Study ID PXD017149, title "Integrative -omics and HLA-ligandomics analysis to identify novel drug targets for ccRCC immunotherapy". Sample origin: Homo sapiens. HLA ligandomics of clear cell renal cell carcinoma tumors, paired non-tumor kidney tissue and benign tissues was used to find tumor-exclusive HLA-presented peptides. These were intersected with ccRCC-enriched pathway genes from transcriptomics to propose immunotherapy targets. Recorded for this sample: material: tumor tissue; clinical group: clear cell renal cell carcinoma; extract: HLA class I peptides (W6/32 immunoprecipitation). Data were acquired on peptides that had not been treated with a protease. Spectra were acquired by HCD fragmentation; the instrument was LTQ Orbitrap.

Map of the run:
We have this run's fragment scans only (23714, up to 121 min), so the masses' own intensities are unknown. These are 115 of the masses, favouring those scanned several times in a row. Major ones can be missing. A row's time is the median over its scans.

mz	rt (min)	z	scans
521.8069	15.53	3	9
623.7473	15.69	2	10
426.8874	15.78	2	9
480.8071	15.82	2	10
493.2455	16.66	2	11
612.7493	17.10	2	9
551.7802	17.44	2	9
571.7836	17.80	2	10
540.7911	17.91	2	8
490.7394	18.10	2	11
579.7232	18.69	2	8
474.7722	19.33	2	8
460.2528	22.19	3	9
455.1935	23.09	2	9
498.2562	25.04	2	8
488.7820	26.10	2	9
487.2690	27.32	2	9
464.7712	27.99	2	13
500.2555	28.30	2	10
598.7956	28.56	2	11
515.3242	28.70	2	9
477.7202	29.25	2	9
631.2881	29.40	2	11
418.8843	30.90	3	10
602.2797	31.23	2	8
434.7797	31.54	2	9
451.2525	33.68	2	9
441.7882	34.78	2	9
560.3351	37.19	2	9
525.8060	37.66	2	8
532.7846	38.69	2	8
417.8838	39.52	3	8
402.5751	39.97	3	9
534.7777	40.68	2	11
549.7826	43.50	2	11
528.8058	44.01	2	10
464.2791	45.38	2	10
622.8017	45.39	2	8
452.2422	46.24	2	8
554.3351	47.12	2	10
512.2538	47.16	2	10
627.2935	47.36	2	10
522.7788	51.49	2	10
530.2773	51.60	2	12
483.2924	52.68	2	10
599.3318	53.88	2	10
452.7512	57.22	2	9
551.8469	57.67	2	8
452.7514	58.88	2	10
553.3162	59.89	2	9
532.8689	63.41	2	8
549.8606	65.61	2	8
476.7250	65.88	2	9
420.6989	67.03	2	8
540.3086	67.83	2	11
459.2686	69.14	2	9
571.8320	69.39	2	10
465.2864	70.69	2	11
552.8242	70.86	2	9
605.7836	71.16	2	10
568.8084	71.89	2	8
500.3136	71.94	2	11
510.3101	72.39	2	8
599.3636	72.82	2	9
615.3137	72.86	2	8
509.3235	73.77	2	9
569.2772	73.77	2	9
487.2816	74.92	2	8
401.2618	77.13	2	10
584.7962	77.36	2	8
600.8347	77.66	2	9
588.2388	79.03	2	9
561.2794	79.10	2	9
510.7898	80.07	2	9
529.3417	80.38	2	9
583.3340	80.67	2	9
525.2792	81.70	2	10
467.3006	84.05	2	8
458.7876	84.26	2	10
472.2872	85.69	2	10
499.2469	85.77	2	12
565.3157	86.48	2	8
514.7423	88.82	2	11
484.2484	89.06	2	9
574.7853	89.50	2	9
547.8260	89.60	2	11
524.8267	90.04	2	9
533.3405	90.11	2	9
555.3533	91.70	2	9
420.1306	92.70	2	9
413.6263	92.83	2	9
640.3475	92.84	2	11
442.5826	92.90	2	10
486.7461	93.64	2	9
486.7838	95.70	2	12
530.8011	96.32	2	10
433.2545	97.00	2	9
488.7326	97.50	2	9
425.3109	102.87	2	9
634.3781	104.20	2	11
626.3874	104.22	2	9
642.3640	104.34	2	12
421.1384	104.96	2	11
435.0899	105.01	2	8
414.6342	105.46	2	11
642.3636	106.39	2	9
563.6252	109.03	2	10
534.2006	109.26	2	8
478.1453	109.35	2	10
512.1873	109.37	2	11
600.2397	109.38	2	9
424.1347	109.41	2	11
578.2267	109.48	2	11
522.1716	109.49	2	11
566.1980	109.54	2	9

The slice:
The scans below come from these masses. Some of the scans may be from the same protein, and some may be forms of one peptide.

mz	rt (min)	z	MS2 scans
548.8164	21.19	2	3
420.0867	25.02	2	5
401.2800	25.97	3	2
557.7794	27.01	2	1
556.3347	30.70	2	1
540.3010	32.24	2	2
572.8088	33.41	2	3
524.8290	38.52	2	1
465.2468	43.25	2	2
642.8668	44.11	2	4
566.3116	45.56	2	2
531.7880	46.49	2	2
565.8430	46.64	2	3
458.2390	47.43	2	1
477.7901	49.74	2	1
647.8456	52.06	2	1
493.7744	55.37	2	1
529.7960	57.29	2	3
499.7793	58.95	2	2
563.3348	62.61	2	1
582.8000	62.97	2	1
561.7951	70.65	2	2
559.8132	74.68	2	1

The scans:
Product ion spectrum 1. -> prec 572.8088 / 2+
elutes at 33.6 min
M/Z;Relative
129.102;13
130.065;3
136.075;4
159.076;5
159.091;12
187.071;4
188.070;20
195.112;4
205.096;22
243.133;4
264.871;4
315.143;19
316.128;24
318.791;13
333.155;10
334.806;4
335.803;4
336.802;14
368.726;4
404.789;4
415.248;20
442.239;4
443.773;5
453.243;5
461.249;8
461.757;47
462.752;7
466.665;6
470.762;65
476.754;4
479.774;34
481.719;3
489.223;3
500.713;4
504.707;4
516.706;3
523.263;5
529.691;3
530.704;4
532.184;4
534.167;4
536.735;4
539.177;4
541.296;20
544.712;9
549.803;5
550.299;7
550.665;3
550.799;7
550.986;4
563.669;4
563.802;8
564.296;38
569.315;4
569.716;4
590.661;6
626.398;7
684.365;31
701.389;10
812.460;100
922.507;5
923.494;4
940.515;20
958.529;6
Rank 1: GEVRLEKQW
ID confidence: 99%
Competing matches: none found
Labelled peaks: {"a2": 159.076, "Imm-W": 159.091, "b2": 187.071, "y1": 205.096, "internal LE": 243.133, "y2-H2O": 315.143, "y2-NH3": 316.128, "y2": 333.155, "b4": 442.239, "y3": 461.249, "b8-H2O^2": 461.757, "b8^2": 470.762, "y7^2": 479.774, "parent-H2O^2": 563.802, "parent-NH3^2": 564.296, "b6": 684.365, "b7": 812.460, "b8-H2O": 922.507, "b8-NH3": 923.494, "b8": 940.515}

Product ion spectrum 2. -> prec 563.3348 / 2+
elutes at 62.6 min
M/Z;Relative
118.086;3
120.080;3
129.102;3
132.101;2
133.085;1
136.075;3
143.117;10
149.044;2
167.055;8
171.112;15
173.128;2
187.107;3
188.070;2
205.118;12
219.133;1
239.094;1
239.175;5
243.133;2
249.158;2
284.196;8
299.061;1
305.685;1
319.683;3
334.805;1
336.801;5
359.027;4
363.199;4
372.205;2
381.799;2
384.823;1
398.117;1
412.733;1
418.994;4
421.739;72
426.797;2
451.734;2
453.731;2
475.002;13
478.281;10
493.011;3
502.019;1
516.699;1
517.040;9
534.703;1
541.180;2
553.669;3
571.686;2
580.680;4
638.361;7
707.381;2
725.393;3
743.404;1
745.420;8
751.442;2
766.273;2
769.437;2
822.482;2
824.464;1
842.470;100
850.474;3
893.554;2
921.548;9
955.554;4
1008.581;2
Rank 1: GLLPGDRLVSV
ID confidence: 99%
Competing matches: none found
Labelled peaks: {"y1": 118.086, "a2": 143.117, "b2": 171.112, "y2-H2O": 187.107, "y2": 205.118, "b3": 284.196, "y8-H2O^2": 412.733, "y8^2": 421.739, "y9^2": 478.281, "internal PGDRLV": 638.361, "y7": 745.420, "b8": 822.482, "y8-H2O": 824.464, "y8": 842.470, "a9": 893.554, "b9": 921.548, "y9": 955.554, "b10": 1008.581}

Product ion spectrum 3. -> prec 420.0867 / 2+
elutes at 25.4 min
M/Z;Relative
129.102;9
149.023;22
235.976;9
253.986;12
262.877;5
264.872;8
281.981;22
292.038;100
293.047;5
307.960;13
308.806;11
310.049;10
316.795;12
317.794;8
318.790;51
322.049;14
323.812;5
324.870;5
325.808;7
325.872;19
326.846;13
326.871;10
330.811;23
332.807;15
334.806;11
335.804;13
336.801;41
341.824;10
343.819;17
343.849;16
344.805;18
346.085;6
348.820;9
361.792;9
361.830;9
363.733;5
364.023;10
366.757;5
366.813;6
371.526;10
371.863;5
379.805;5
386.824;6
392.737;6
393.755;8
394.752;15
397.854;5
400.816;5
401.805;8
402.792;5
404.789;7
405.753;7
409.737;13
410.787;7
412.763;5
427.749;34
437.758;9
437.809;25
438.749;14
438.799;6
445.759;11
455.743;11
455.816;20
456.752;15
Rank 1: no confident match

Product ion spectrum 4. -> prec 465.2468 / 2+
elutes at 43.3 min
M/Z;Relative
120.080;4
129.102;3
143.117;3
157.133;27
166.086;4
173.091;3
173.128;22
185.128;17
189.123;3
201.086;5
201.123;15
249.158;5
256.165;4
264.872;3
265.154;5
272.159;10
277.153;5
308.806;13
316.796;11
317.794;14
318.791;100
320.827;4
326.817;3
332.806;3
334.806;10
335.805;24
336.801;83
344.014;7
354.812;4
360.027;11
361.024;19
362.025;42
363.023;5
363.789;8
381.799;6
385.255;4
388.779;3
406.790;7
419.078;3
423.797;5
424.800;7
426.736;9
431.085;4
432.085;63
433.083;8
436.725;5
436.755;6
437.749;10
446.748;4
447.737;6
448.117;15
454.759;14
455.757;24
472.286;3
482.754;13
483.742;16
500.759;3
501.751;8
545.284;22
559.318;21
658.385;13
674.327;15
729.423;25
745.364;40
Rank 1: ALAEGCPRL
ID confidence: 75%
Competing matches: none found
Labelled peaks: {"a2": 157.133, "b2": 185.128, "b3": 256.165, "y3": 385.255, "y5": 545.284, "y6": 674.327, "y7": 745.364}

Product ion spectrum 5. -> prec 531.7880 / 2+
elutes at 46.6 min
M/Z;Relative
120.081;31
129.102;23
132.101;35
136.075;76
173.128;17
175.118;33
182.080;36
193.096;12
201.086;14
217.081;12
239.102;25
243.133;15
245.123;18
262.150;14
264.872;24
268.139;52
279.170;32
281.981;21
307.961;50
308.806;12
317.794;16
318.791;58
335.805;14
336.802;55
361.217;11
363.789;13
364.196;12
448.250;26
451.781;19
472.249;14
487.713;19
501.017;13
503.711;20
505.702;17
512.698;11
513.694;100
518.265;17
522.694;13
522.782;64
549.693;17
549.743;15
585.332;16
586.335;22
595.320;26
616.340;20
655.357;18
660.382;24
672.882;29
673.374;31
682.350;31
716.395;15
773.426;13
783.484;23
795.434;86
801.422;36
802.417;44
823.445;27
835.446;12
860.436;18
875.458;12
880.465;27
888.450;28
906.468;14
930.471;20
Rank 1: [-17.0265]-QRLSFSVSR
ID confidence: 99%
Competing matches: none found
Labelled peaks: {"Imm-F": 120.081, "y1": 175.118, "y2-NH3": 245.123, "y2": 262.150, "b2": 268.139, "y3": 361.217, "b3-NH3": 364.196, "y4": 448.250, "parent-H2O^2": 522.782, "y5": 595.320, "y6": 682.350, "a7": 773.426, "y7": 795.434, "b7": 801.422, "b8": 888.450}

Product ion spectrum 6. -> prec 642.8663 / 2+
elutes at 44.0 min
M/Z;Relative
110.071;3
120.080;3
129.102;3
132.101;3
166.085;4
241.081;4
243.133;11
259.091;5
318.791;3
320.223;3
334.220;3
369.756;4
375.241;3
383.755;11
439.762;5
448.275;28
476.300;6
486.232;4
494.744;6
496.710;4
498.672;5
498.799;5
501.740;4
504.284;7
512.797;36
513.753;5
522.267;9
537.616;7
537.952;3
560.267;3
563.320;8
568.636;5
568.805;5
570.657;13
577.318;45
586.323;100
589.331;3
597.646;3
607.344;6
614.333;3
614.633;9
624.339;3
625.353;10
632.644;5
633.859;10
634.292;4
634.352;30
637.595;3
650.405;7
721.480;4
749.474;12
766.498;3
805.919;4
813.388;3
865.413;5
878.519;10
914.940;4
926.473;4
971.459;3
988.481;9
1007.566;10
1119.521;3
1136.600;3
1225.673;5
Rank 1: RRIQLVEEEL
ID confidence: 99%
Competing matches: none found
Labelled peaks: {"y1": 132.101, "internal EE-H2O": 241.081, "y2-H2O": 243.133, "internal EE": 259.091, "b5^2": 334.220, "b6-NH3^2": 375.241, "b6^2": 383.755, "b7-NH3^2": 439.762, "b7^2": 448.275, "b8-NH3^2": 504.284, "b8^2": 512.797, "b9-NH3^2": 568.805, "b9^2": 577.318, "parent-H2O^2": 633.859, "parent-NH3^2": 634.352, "b5-NH3": 650.405, "b6-NH3": 749.474, "b6": 766.498, "b7-NH3": 878.519, "b8-NH3": 1007.566, "b9-NH3": 1136.600}

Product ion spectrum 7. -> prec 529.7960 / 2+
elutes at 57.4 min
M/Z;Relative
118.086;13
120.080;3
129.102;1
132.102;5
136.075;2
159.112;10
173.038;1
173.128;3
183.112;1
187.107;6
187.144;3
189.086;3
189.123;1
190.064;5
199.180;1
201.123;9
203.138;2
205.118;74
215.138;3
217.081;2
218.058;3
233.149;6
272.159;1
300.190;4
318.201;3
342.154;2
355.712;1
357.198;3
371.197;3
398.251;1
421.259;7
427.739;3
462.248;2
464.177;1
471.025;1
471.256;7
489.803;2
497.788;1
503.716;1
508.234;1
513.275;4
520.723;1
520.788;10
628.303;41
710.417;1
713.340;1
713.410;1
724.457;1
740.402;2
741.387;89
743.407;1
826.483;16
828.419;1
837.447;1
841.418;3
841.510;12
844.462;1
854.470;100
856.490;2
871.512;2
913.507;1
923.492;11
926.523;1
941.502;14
Rank 1: RQIDDILSV
ID confidence: 99%
Competing matches: none found
Labelled peaks: {"y1": 118.086, "internal LS-CO": 173.128, "internal LS-H2O": 183.112, "y2-H2O": 187.107, "internal LS": 201.123, "y2": 205.118, "y3-H2O": 300.190, "y3": 318.201, "b6^2": 371.197, "b3": 398.251, "b7^2": 427.739, "b8-H2O^2": 462.248, "b8^2": 471.256, "b4": 513.275, "parent-H2O^2": 520.788, "b5": 628.303, "b6": 741.387, "b7-NH3": 837.447, "b7": 854.470, "a8": 913.507, "b8-H2O": 923.492, "b8": 941.502}

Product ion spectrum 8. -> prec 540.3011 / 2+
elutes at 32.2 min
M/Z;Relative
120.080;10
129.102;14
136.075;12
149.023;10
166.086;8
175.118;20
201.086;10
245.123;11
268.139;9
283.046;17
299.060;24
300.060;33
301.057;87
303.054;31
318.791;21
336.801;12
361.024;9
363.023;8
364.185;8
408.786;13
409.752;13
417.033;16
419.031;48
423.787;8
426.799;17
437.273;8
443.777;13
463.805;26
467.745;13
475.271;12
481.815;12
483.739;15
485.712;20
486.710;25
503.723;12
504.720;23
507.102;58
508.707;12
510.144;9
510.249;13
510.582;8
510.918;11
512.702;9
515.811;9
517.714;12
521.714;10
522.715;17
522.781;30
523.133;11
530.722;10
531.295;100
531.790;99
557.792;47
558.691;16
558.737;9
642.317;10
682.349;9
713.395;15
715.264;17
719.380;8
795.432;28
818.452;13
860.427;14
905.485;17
Relative to scan 5, this peptide measures about 17.03 Da heavier. The peaks in common include that scan's y1, y6 and y7. Shifted by that mass: that scan's b7 to 818.452, b8 to 905.485.
Rank 1: QRLSFSVSR
ID confidence: 99%
Competing matches: none found
Labelled peaks: {"Imm-F": 120.080, "y1": 175.118, "y2-NH3": 245.123, "b2-NH3": 268.139, "parent-H2O^2": 531.295, "parent-NH3^2": 531.790, "y6": 682.349, "b6": 719.380, "y7": 795.432, "b7": 818.452, "b8": 905.485}

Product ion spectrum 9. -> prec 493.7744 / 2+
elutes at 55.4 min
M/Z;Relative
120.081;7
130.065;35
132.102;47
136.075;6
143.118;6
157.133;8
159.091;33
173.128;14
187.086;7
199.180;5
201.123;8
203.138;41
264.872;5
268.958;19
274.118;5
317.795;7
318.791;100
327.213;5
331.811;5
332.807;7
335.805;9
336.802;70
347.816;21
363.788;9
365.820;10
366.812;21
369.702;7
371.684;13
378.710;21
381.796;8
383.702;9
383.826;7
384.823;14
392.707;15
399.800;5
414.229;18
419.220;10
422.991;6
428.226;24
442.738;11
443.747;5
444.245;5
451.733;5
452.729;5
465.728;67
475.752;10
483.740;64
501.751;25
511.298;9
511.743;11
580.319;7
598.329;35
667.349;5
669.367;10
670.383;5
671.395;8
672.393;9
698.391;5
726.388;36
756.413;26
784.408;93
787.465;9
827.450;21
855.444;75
Rank 1: GRLPSSWAL
ID confidence: 95%
Competing matches: none found
Labelled peaks: {"y1": 132.102, "Imm-W": 159.091, "y2": 203.138, "b3": 327.213, "b7-H2O^2": 383.702, "b7^2": 392.707, "b8-H2O^2": 419.220, "b8^2": 428.226, "b5": 511.298, "b6-H2O": 580.319, "b6": 598.329, "a7": 756.413, "b7": 784.408, "a8": 827.450, "b8": 855.444}

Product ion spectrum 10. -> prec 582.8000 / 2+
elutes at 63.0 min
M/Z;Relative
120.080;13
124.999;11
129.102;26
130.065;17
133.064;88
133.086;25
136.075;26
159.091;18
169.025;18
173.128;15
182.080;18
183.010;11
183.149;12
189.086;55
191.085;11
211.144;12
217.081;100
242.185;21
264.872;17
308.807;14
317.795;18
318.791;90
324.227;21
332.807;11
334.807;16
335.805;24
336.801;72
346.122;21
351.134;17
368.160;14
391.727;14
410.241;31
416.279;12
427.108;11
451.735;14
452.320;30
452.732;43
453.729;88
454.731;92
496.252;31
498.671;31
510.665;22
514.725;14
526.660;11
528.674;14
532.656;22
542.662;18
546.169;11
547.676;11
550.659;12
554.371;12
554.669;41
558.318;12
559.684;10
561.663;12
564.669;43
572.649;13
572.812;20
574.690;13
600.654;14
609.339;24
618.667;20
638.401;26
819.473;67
Rank 1: SEEPILKWY
ID confidence: 99%
Competing matches: none found
Labelled peaks: {"Imm-Y": 136.075, "Imm-W": 159.091, "y1": 182.080, "a2": 189.086, "b2": 217.081, "internal PIL": 324.227, "b3": 346.122, "y2": 368.160, "y6^2": 410.241, "internal PILK": 452.320, "y3": 496.252, "y4": 609.339, "internal PILKW": 638.401, "y6": 819.473}

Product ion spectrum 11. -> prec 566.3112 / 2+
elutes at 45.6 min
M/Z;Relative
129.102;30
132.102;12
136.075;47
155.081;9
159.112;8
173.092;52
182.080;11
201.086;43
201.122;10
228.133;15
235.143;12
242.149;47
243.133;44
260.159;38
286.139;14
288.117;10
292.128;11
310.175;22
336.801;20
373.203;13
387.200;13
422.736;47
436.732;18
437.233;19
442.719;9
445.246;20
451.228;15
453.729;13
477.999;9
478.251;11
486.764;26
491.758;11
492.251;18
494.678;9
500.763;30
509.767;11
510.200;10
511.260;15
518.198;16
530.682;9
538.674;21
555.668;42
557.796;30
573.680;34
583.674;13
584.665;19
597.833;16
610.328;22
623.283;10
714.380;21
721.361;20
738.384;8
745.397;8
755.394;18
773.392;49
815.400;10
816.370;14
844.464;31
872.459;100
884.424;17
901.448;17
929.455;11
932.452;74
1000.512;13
Rank 1: [-17.0265]-QRKDVYVQL
ID confidence: 99%
Competing matches: none found
Labelled peaks: {"y1": 132.102, "Imm-Y": 136.075, "y2-H2O": 242.149, "y2-NH3": 243.133, "y2": 260.159, "b6^2": 387.200, "b7^2": 436.732, "b7^2 13C": 437.233, "b8-H2O^2": 491.758, "b8-NH3^2": 492.251, "b8^2": 500.763, "b4": 511.260, "parent-NH3^2": 557.796, "b5": 610.328, "a6": 745.397, "b6": 773.392, "a7": 844.464, "b7": 872.459, "b8": 1000.512}

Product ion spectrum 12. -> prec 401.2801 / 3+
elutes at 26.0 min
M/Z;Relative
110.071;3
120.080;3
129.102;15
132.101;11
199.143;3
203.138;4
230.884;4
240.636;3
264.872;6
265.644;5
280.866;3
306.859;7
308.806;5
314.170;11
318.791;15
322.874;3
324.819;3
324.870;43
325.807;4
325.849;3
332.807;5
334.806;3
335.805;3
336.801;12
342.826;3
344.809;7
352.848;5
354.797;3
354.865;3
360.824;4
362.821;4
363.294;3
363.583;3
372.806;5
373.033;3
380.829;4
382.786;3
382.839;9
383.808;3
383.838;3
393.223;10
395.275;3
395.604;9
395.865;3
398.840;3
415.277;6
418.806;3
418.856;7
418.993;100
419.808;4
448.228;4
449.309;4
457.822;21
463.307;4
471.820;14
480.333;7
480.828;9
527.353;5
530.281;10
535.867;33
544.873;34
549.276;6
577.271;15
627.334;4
Rank 1: KRKRFLIKL
ID confidence: 99%
Competing matches: none found
Labelled peaks: {"Imm-F": 120.080, "y1": 132.101, "parent-NH3^3": 395.604, "b6^2": 415.277, "b7-NH3^2": 463.307, "b7^2": 471.820, "b8-NH3^2": 527.353, "b8^2": 535.867}
Another precursor seems to contribute: GRFSEPHARF, 3+, precursor 401.87. Ions: y3 393.223, b4 448.228, y4 530.281, b5 577.271, y5 627.334

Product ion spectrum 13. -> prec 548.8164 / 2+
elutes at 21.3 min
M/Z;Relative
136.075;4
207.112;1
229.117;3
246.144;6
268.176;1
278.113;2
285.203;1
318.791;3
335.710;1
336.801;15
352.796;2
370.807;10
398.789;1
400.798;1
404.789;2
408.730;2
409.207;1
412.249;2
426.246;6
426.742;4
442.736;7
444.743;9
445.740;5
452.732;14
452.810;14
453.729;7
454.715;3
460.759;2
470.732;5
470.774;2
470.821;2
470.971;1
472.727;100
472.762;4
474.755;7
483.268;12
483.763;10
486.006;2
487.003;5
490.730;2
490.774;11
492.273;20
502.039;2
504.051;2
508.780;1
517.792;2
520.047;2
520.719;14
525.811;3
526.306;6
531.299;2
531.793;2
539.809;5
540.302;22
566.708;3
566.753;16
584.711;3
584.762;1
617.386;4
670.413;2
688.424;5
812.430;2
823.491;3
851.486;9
Rank 1: KRFGKAYNL
ID confidence: 99%
Competing matches: none found
Labelled peaks: {"Imm-Y": 136.075, "y2-NH3": 229.117, "y2": 246.144, "b2-NH3": 268.176, "b2": 285.203, "b6-H2O^2": 335.710, "y3": 409.207, "b7^2": 426.246, "b8-NH3^2": 474.755, "b8^2": 483.268, "parent-H2O^2": 539.809, "parent-NH3^2": 540.302, "b5": 617.386, "b6-H2O": 670.413, "b6": 688.424, "y7": 812.430, "a7": 823.491, "b7": 851.486}

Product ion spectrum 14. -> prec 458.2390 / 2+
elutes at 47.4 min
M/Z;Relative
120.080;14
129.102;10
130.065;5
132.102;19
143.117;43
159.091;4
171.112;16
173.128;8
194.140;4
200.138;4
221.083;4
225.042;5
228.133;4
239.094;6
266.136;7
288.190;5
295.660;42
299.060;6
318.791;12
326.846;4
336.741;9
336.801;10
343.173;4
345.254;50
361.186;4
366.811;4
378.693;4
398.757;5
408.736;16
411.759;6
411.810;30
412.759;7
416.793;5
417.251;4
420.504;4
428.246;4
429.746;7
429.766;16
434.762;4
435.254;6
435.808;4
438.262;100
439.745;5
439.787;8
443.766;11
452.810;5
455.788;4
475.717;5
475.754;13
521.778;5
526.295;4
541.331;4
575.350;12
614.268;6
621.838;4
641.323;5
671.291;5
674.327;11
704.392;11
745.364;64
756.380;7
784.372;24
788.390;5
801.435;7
Rank 1: GLADRCPAL
ID confidence: 90%
Competing matches: none found
Labelled peaks: {"y1": 132.102, "a2": 143.117, "b2": 171.112, "internal ADR": 343.173, "y6": 674.327, "y7": 745.364, "a8": 756.380, "b8": 784.372}

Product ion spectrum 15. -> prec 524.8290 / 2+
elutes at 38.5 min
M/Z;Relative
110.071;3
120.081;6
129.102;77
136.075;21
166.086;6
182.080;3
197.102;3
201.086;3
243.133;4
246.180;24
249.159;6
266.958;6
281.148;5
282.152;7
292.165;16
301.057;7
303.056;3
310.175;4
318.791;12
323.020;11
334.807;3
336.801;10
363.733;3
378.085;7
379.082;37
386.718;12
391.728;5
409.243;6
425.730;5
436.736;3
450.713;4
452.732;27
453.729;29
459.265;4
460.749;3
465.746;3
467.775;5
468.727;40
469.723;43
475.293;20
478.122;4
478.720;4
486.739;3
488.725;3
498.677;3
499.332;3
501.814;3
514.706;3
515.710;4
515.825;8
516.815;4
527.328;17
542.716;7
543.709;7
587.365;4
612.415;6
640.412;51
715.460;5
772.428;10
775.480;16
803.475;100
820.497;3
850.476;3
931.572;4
Rank 1: GRTVILYKV
ID confidence: 99%
Competing matches: none found
Labelled peaks: {"Imm-Y": 136.075, "b2-NH3": 197.102, "y2": 246.180, "y3": 409.243, "a5": 499.332, "parent-H2O^2": 515.825, "b5": 527.328, "a6": 612.415, "b6": 640.412, "a7": 775.480, "b7": 803.475, "b8": 931.572}

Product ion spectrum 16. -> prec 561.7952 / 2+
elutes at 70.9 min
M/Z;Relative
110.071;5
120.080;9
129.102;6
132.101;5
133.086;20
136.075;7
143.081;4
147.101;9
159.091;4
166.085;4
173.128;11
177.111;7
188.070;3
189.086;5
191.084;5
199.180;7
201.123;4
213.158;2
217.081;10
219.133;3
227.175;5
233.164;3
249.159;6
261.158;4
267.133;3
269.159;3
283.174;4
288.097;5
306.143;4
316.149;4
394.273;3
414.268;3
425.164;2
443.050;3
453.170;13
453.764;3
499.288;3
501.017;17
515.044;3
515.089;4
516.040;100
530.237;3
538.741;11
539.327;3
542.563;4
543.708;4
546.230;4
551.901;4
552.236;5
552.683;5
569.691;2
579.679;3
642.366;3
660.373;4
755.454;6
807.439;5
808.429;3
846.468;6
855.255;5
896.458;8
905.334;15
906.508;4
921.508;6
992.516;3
Rank 1: SEVFVDLKW
ID confidence: 90%
Competing matches: none found
Labelled peaks: {"Imm-F": 120.080, "Imm-W": 159.091, "a2": 189.086, "b2": 217.081, "b3": 316.149, "y7^2": 453.764, "y5-H2O": 642.366, "y5": 660.373, "y6": 807.439, "y7": 906.508}

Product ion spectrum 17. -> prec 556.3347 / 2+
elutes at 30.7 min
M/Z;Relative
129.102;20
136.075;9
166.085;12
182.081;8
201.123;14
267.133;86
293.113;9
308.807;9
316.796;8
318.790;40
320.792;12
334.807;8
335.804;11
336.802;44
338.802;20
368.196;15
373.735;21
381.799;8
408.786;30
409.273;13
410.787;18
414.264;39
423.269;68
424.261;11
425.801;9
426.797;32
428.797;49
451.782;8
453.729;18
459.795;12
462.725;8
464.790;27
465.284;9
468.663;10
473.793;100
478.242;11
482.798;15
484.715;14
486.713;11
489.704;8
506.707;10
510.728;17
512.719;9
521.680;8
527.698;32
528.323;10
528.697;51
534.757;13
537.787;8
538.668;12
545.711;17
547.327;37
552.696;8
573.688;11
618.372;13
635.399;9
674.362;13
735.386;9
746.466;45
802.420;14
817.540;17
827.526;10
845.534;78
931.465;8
Rank 1: KRIGYKVTF
ID confidence: 98%
Competing matches: none found
Labelled peaks: {"Imm-Y": 136.075, "y1": 166.085, "internal VT": 201.123, "y2": 267.133, "b6^2": 373.735, "b7-H2O^2": 414.264, "b7^2": 423.269, "b8-H2O^2": 464.790, "b8-NH3^2": 465.284, "b8^2": 473.793, "parent-H2O^2": 547.327, "b5": 618.372, "b6": 746.466, "a7": 817.540, "b7-H2O": 827.526, "b7": 845.534}

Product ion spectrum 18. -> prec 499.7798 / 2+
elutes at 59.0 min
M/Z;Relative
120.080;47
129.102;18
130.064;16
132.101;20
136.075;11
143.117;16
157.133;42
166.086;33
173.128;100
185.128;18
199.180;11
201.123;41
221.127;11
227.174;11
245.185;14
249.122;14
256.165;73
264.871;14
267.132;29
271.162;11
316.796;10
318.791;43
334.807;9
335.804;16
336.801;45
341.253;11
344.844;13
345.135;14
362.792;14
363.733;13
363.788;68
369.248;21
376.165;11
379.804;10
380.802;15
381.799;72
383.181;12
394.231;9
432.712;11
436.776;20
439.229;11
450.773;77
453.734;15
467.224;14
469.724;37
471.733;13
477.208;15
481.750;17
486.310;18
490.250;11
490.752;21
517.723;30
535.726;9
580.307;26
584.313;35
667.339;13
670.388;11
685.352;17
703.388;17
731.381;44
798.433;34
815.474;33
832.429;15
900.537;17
Rank 1: SLLESHISL
ID confidence: 55%
Competing matches: SLTIDHSLI - 30%
Labelled peaks for the leading candidate: {"y1": 132.101, "a2": 173.128, "b2": 201.123, "b6": 667.339, "y6": 685.352, "y7": 798.433}

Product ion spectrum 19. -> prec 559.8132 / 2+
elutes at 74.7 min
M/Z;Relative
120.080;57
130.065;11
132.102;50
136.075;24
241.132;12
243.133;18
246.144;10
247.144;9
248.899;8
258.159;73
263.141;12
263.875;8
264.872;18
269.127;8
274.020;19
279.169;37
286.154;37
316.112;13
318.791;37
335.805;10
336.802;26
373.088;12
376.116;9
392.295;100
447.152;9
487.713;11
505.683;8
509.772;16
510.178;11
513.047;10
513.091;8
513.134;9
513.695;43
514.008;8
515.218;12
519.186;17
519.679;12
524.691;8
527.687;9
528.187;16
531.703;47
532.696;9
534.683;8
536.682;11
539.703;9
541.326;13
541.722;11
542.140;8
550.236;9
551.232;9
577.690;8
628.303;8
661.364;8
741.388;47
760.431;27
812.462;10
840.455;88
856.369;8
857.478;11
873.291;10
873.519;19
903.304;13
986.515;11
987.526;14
Rank 1: ERNDLIVFL
ID confidence: 98%
Competing matches: none found
Labelled peaks: {"Imm-F": 120.080, "y1": 132.102, "a2": 258.159, "b2-NH3": 269.127, "y2": 279.169, "b2": 286.154, "b4": 515.218, "b5": 628.303, "b6": 741.388, "a7": 812.462, "b7": 840.455, "b8": 987.526}

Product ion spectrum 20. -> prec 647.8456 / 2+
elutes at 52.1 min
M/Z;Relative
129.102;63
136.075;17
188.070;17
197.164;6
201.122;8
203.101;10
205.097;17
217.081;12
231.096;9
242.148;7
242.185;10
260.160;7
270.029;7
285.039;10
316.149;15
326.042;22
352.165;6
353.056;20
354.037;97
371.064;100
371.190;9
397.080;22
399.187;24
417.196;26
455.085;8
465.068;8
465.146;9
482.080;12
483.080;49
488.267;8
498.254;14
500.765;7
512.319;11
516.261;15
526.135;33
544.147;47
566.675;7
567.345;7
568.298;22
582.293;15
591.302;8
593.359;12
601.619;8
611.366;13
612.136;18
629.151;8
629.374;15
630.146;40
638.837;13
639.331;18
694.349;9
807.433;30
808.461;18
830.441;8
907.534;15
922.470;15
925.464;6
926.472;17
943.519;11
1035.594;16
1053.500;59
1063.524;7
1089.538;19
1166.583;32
Rank 1: KLMDLRNEYL
ID confidence: 98%
Competing matches: none found
Labelled peaks: {"Imm-Y": 136.075, "b2": 242.185, "b8^2": 500.765, "b9^2": 582.293, "parent-H2O^2": 638.837, "parent-NH3^2": 639.331, "y5": 694.349, "y6": 807.433, "y8": 1053.500, "y9": 1166.583}

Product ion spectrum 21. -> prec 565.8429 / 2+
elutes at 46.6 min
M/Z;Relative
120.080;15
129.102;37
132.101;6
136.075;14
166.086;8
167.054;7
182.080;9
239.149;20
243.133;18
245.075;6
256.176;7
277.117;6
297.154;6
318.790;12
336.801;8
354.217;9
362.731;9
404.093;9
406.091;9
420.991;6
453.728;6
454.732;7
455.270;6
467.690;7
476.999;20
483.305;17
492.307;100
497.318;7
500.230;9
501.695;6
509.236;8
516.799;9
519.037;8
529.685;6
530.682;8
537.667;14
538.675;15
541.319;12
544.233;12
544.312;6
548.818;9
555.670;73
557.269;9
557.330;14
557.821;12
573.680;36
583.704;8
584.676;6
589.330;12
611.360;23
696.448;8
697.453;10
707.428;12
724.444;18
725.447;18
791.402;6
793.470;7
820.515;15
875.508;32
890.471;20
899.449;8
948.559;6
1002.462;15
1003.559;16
Rank 1: VRAQIRLQF
ID confidence: 99%
Competing matches: none found
Labelled peaks: {"Imm-F": 120.080, "y1": 166.086, "b2-NH3": 239.149, "b2": 256.176, "y2-NH3": 277.117, "b6-NH3^2": 354.217, "b6^2": 362.731, "b4": 455.270, "b8^2": 483.305, "parent-NH3^2": 557.330, "b6-NH3": 707.428, "b7-NH3": 820.515, "y7": 875.508, "b8-NH3": 948.559}

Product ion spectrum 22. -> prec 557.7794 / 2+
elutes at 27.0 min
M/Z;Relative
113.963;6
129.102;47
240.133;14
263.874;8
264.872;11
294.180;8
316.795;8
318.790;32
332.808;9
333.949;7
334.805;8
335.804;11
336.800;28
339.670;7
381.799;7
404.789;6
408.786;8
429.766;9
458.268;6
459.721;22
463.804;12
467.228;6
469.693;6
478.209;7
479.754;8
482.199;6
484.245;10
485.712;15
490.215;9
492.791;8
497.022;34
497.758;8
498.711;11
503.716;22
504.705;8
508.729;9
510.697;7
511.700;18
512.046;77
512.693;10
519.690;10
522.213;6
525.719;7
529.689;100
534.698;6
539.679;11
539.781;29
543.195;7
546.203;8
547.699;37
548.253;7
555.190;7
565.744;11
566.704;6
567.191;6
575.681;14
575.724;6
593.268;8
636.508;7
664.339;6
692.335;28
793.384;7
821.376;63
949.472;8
Rank 1: GRSEYVEKF
ID confidence: 90%
Competing matches: none found
Labelled peaks: {"y2": 294.180, "b5": 593.268, "a6": 664.339, "b6": 692.335, "a7": 793.384, "b7": 821.376, "b8": 949.472}

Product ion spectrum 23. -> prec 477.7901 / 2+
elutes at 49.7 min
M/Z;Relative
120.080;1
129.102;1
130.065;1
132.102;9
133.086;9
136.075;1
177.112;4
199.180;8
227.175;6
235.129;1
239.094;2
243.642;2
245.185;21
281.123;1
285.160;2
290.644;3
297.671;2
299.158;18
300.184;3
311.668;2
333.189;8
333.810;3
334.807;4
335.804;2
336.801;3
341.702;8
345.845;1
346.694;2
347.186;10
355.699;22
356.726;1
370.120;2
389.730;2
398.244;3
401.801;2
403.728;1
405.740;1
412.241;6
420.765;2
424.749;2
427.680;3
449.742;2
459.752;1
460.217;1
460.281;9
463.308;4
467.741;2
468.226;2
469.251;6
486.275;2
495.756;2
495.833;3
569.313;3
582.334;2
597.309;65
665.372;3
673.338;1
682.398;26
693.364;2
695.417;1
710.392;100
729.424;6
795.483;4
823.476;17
Rank 1: GRSPAQILL
ID confidence: 98%
Competing matches: none found
Labelled peaks: {"y1": 132.102, "y2-H2O": 227.175, "b5^2": 235.129, "y2": 245.185, "b6-NH3^2": 290.644, "b6^2": 299.158, "b7-H2O^2": 346.694, "b7-NH3^2": 347.186, "b7^2": 355.699, "b8-NH3^2": 403.728, "b8^2": 412.241, "b5": 469.251, "a6": 569.313, "b6": 597.309, "a7": 682.398, "b7-NH3": 693.364, "b7": 710.392, "a8": 795.483, "b8": 823.476}

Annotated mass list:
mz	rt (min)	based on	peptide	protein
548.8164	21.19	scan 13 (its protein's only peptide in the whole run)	KRFGKAYNL	DDX42 (rests on one peptide)
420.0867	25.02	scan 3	no label	-
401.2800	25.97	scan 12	KRKRFLIKL	FARP1 (or a close relative)
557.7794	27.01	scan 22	GRSEYVEKF	RAD50
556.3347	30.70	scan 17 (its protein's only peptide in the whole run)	KRIGYKVTF	ENDOD1 (rests on one peptide)
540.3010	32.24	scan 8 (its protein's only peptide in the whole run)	QRLSFSVSR	MRPL43 (rests on one peptide)
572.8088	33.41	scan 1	GEVRLEKQW	XRN1
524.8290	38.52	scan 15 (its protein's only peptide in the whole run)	GRTVILYKV	NOL11 (rests on one peptide)
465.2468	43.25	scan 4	ALAEGCPRL (uncertain)	FBXL15, if the peptide is right
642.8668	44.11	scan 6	RRIQLVEEEL	TPM4 (or a close relative)
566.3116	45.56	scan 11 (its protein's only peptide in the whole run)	[-17.0265]-QRKDVYVQL	TMPO (rests on one peptide)
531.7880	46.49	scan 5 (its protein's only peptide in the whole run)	[-17.0265]-QRLSFSVSR	MRPL43 (rests on one peptide)
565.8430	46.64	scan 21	VRAQIRLQF	RAD50
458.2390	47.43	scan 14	GLADRCPAL	FBXL15
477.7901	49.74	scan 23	GRSPAQILL	AKR1A1
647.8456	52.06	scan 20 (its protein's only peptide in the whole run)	KLMDLRNEYL	RNF14 (rests on one peptide)
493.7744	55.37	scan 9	GRLPSSWAL	ITFG1
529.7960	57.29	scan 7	RQIDDILSV	AKR1A1
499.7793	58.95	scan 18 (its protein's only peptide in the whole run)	SLLESHISL (uncertain)	ZNF592, if the peptide is right (rests on one peptide)
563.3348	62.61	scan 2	GLLPGDRLVSV	PATJ
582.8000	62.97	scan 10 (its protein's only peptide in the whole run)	SEEPILKWY	BZW1 (rests on one peptide)
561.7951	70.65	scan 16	SEVFVDLKW	XRN1
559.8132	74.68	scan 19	ERNDLIVFL	ITFG1

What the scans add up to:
- Scans 1 and 16: 2 peptides of 5'-3' exoribonuclease 1 (XRN1, Q8IZH2). These scans cover residues 352-360 and 812-820 of its 1706 residues.
- Scans 7 and 23: 2 peptides of Aldo-keto reductase family 1 member A1 (AKR1A1, P14550). These scans cover residues 167-175 and 242-250 of its 325 residues.
- Scans 9 and 19: 2 peptides of T-cell immunomodulatory protein (ITFG1, Q8TB96). These scans cover residues 5-13 and 69-77 of its 612 residues.
- Scans 21 and 22: 2 peptides of DNA repair protein RAD50 (RAD50, Q92878). These scans cover residues 78-86 and 1278-1286 of its 1312 residues.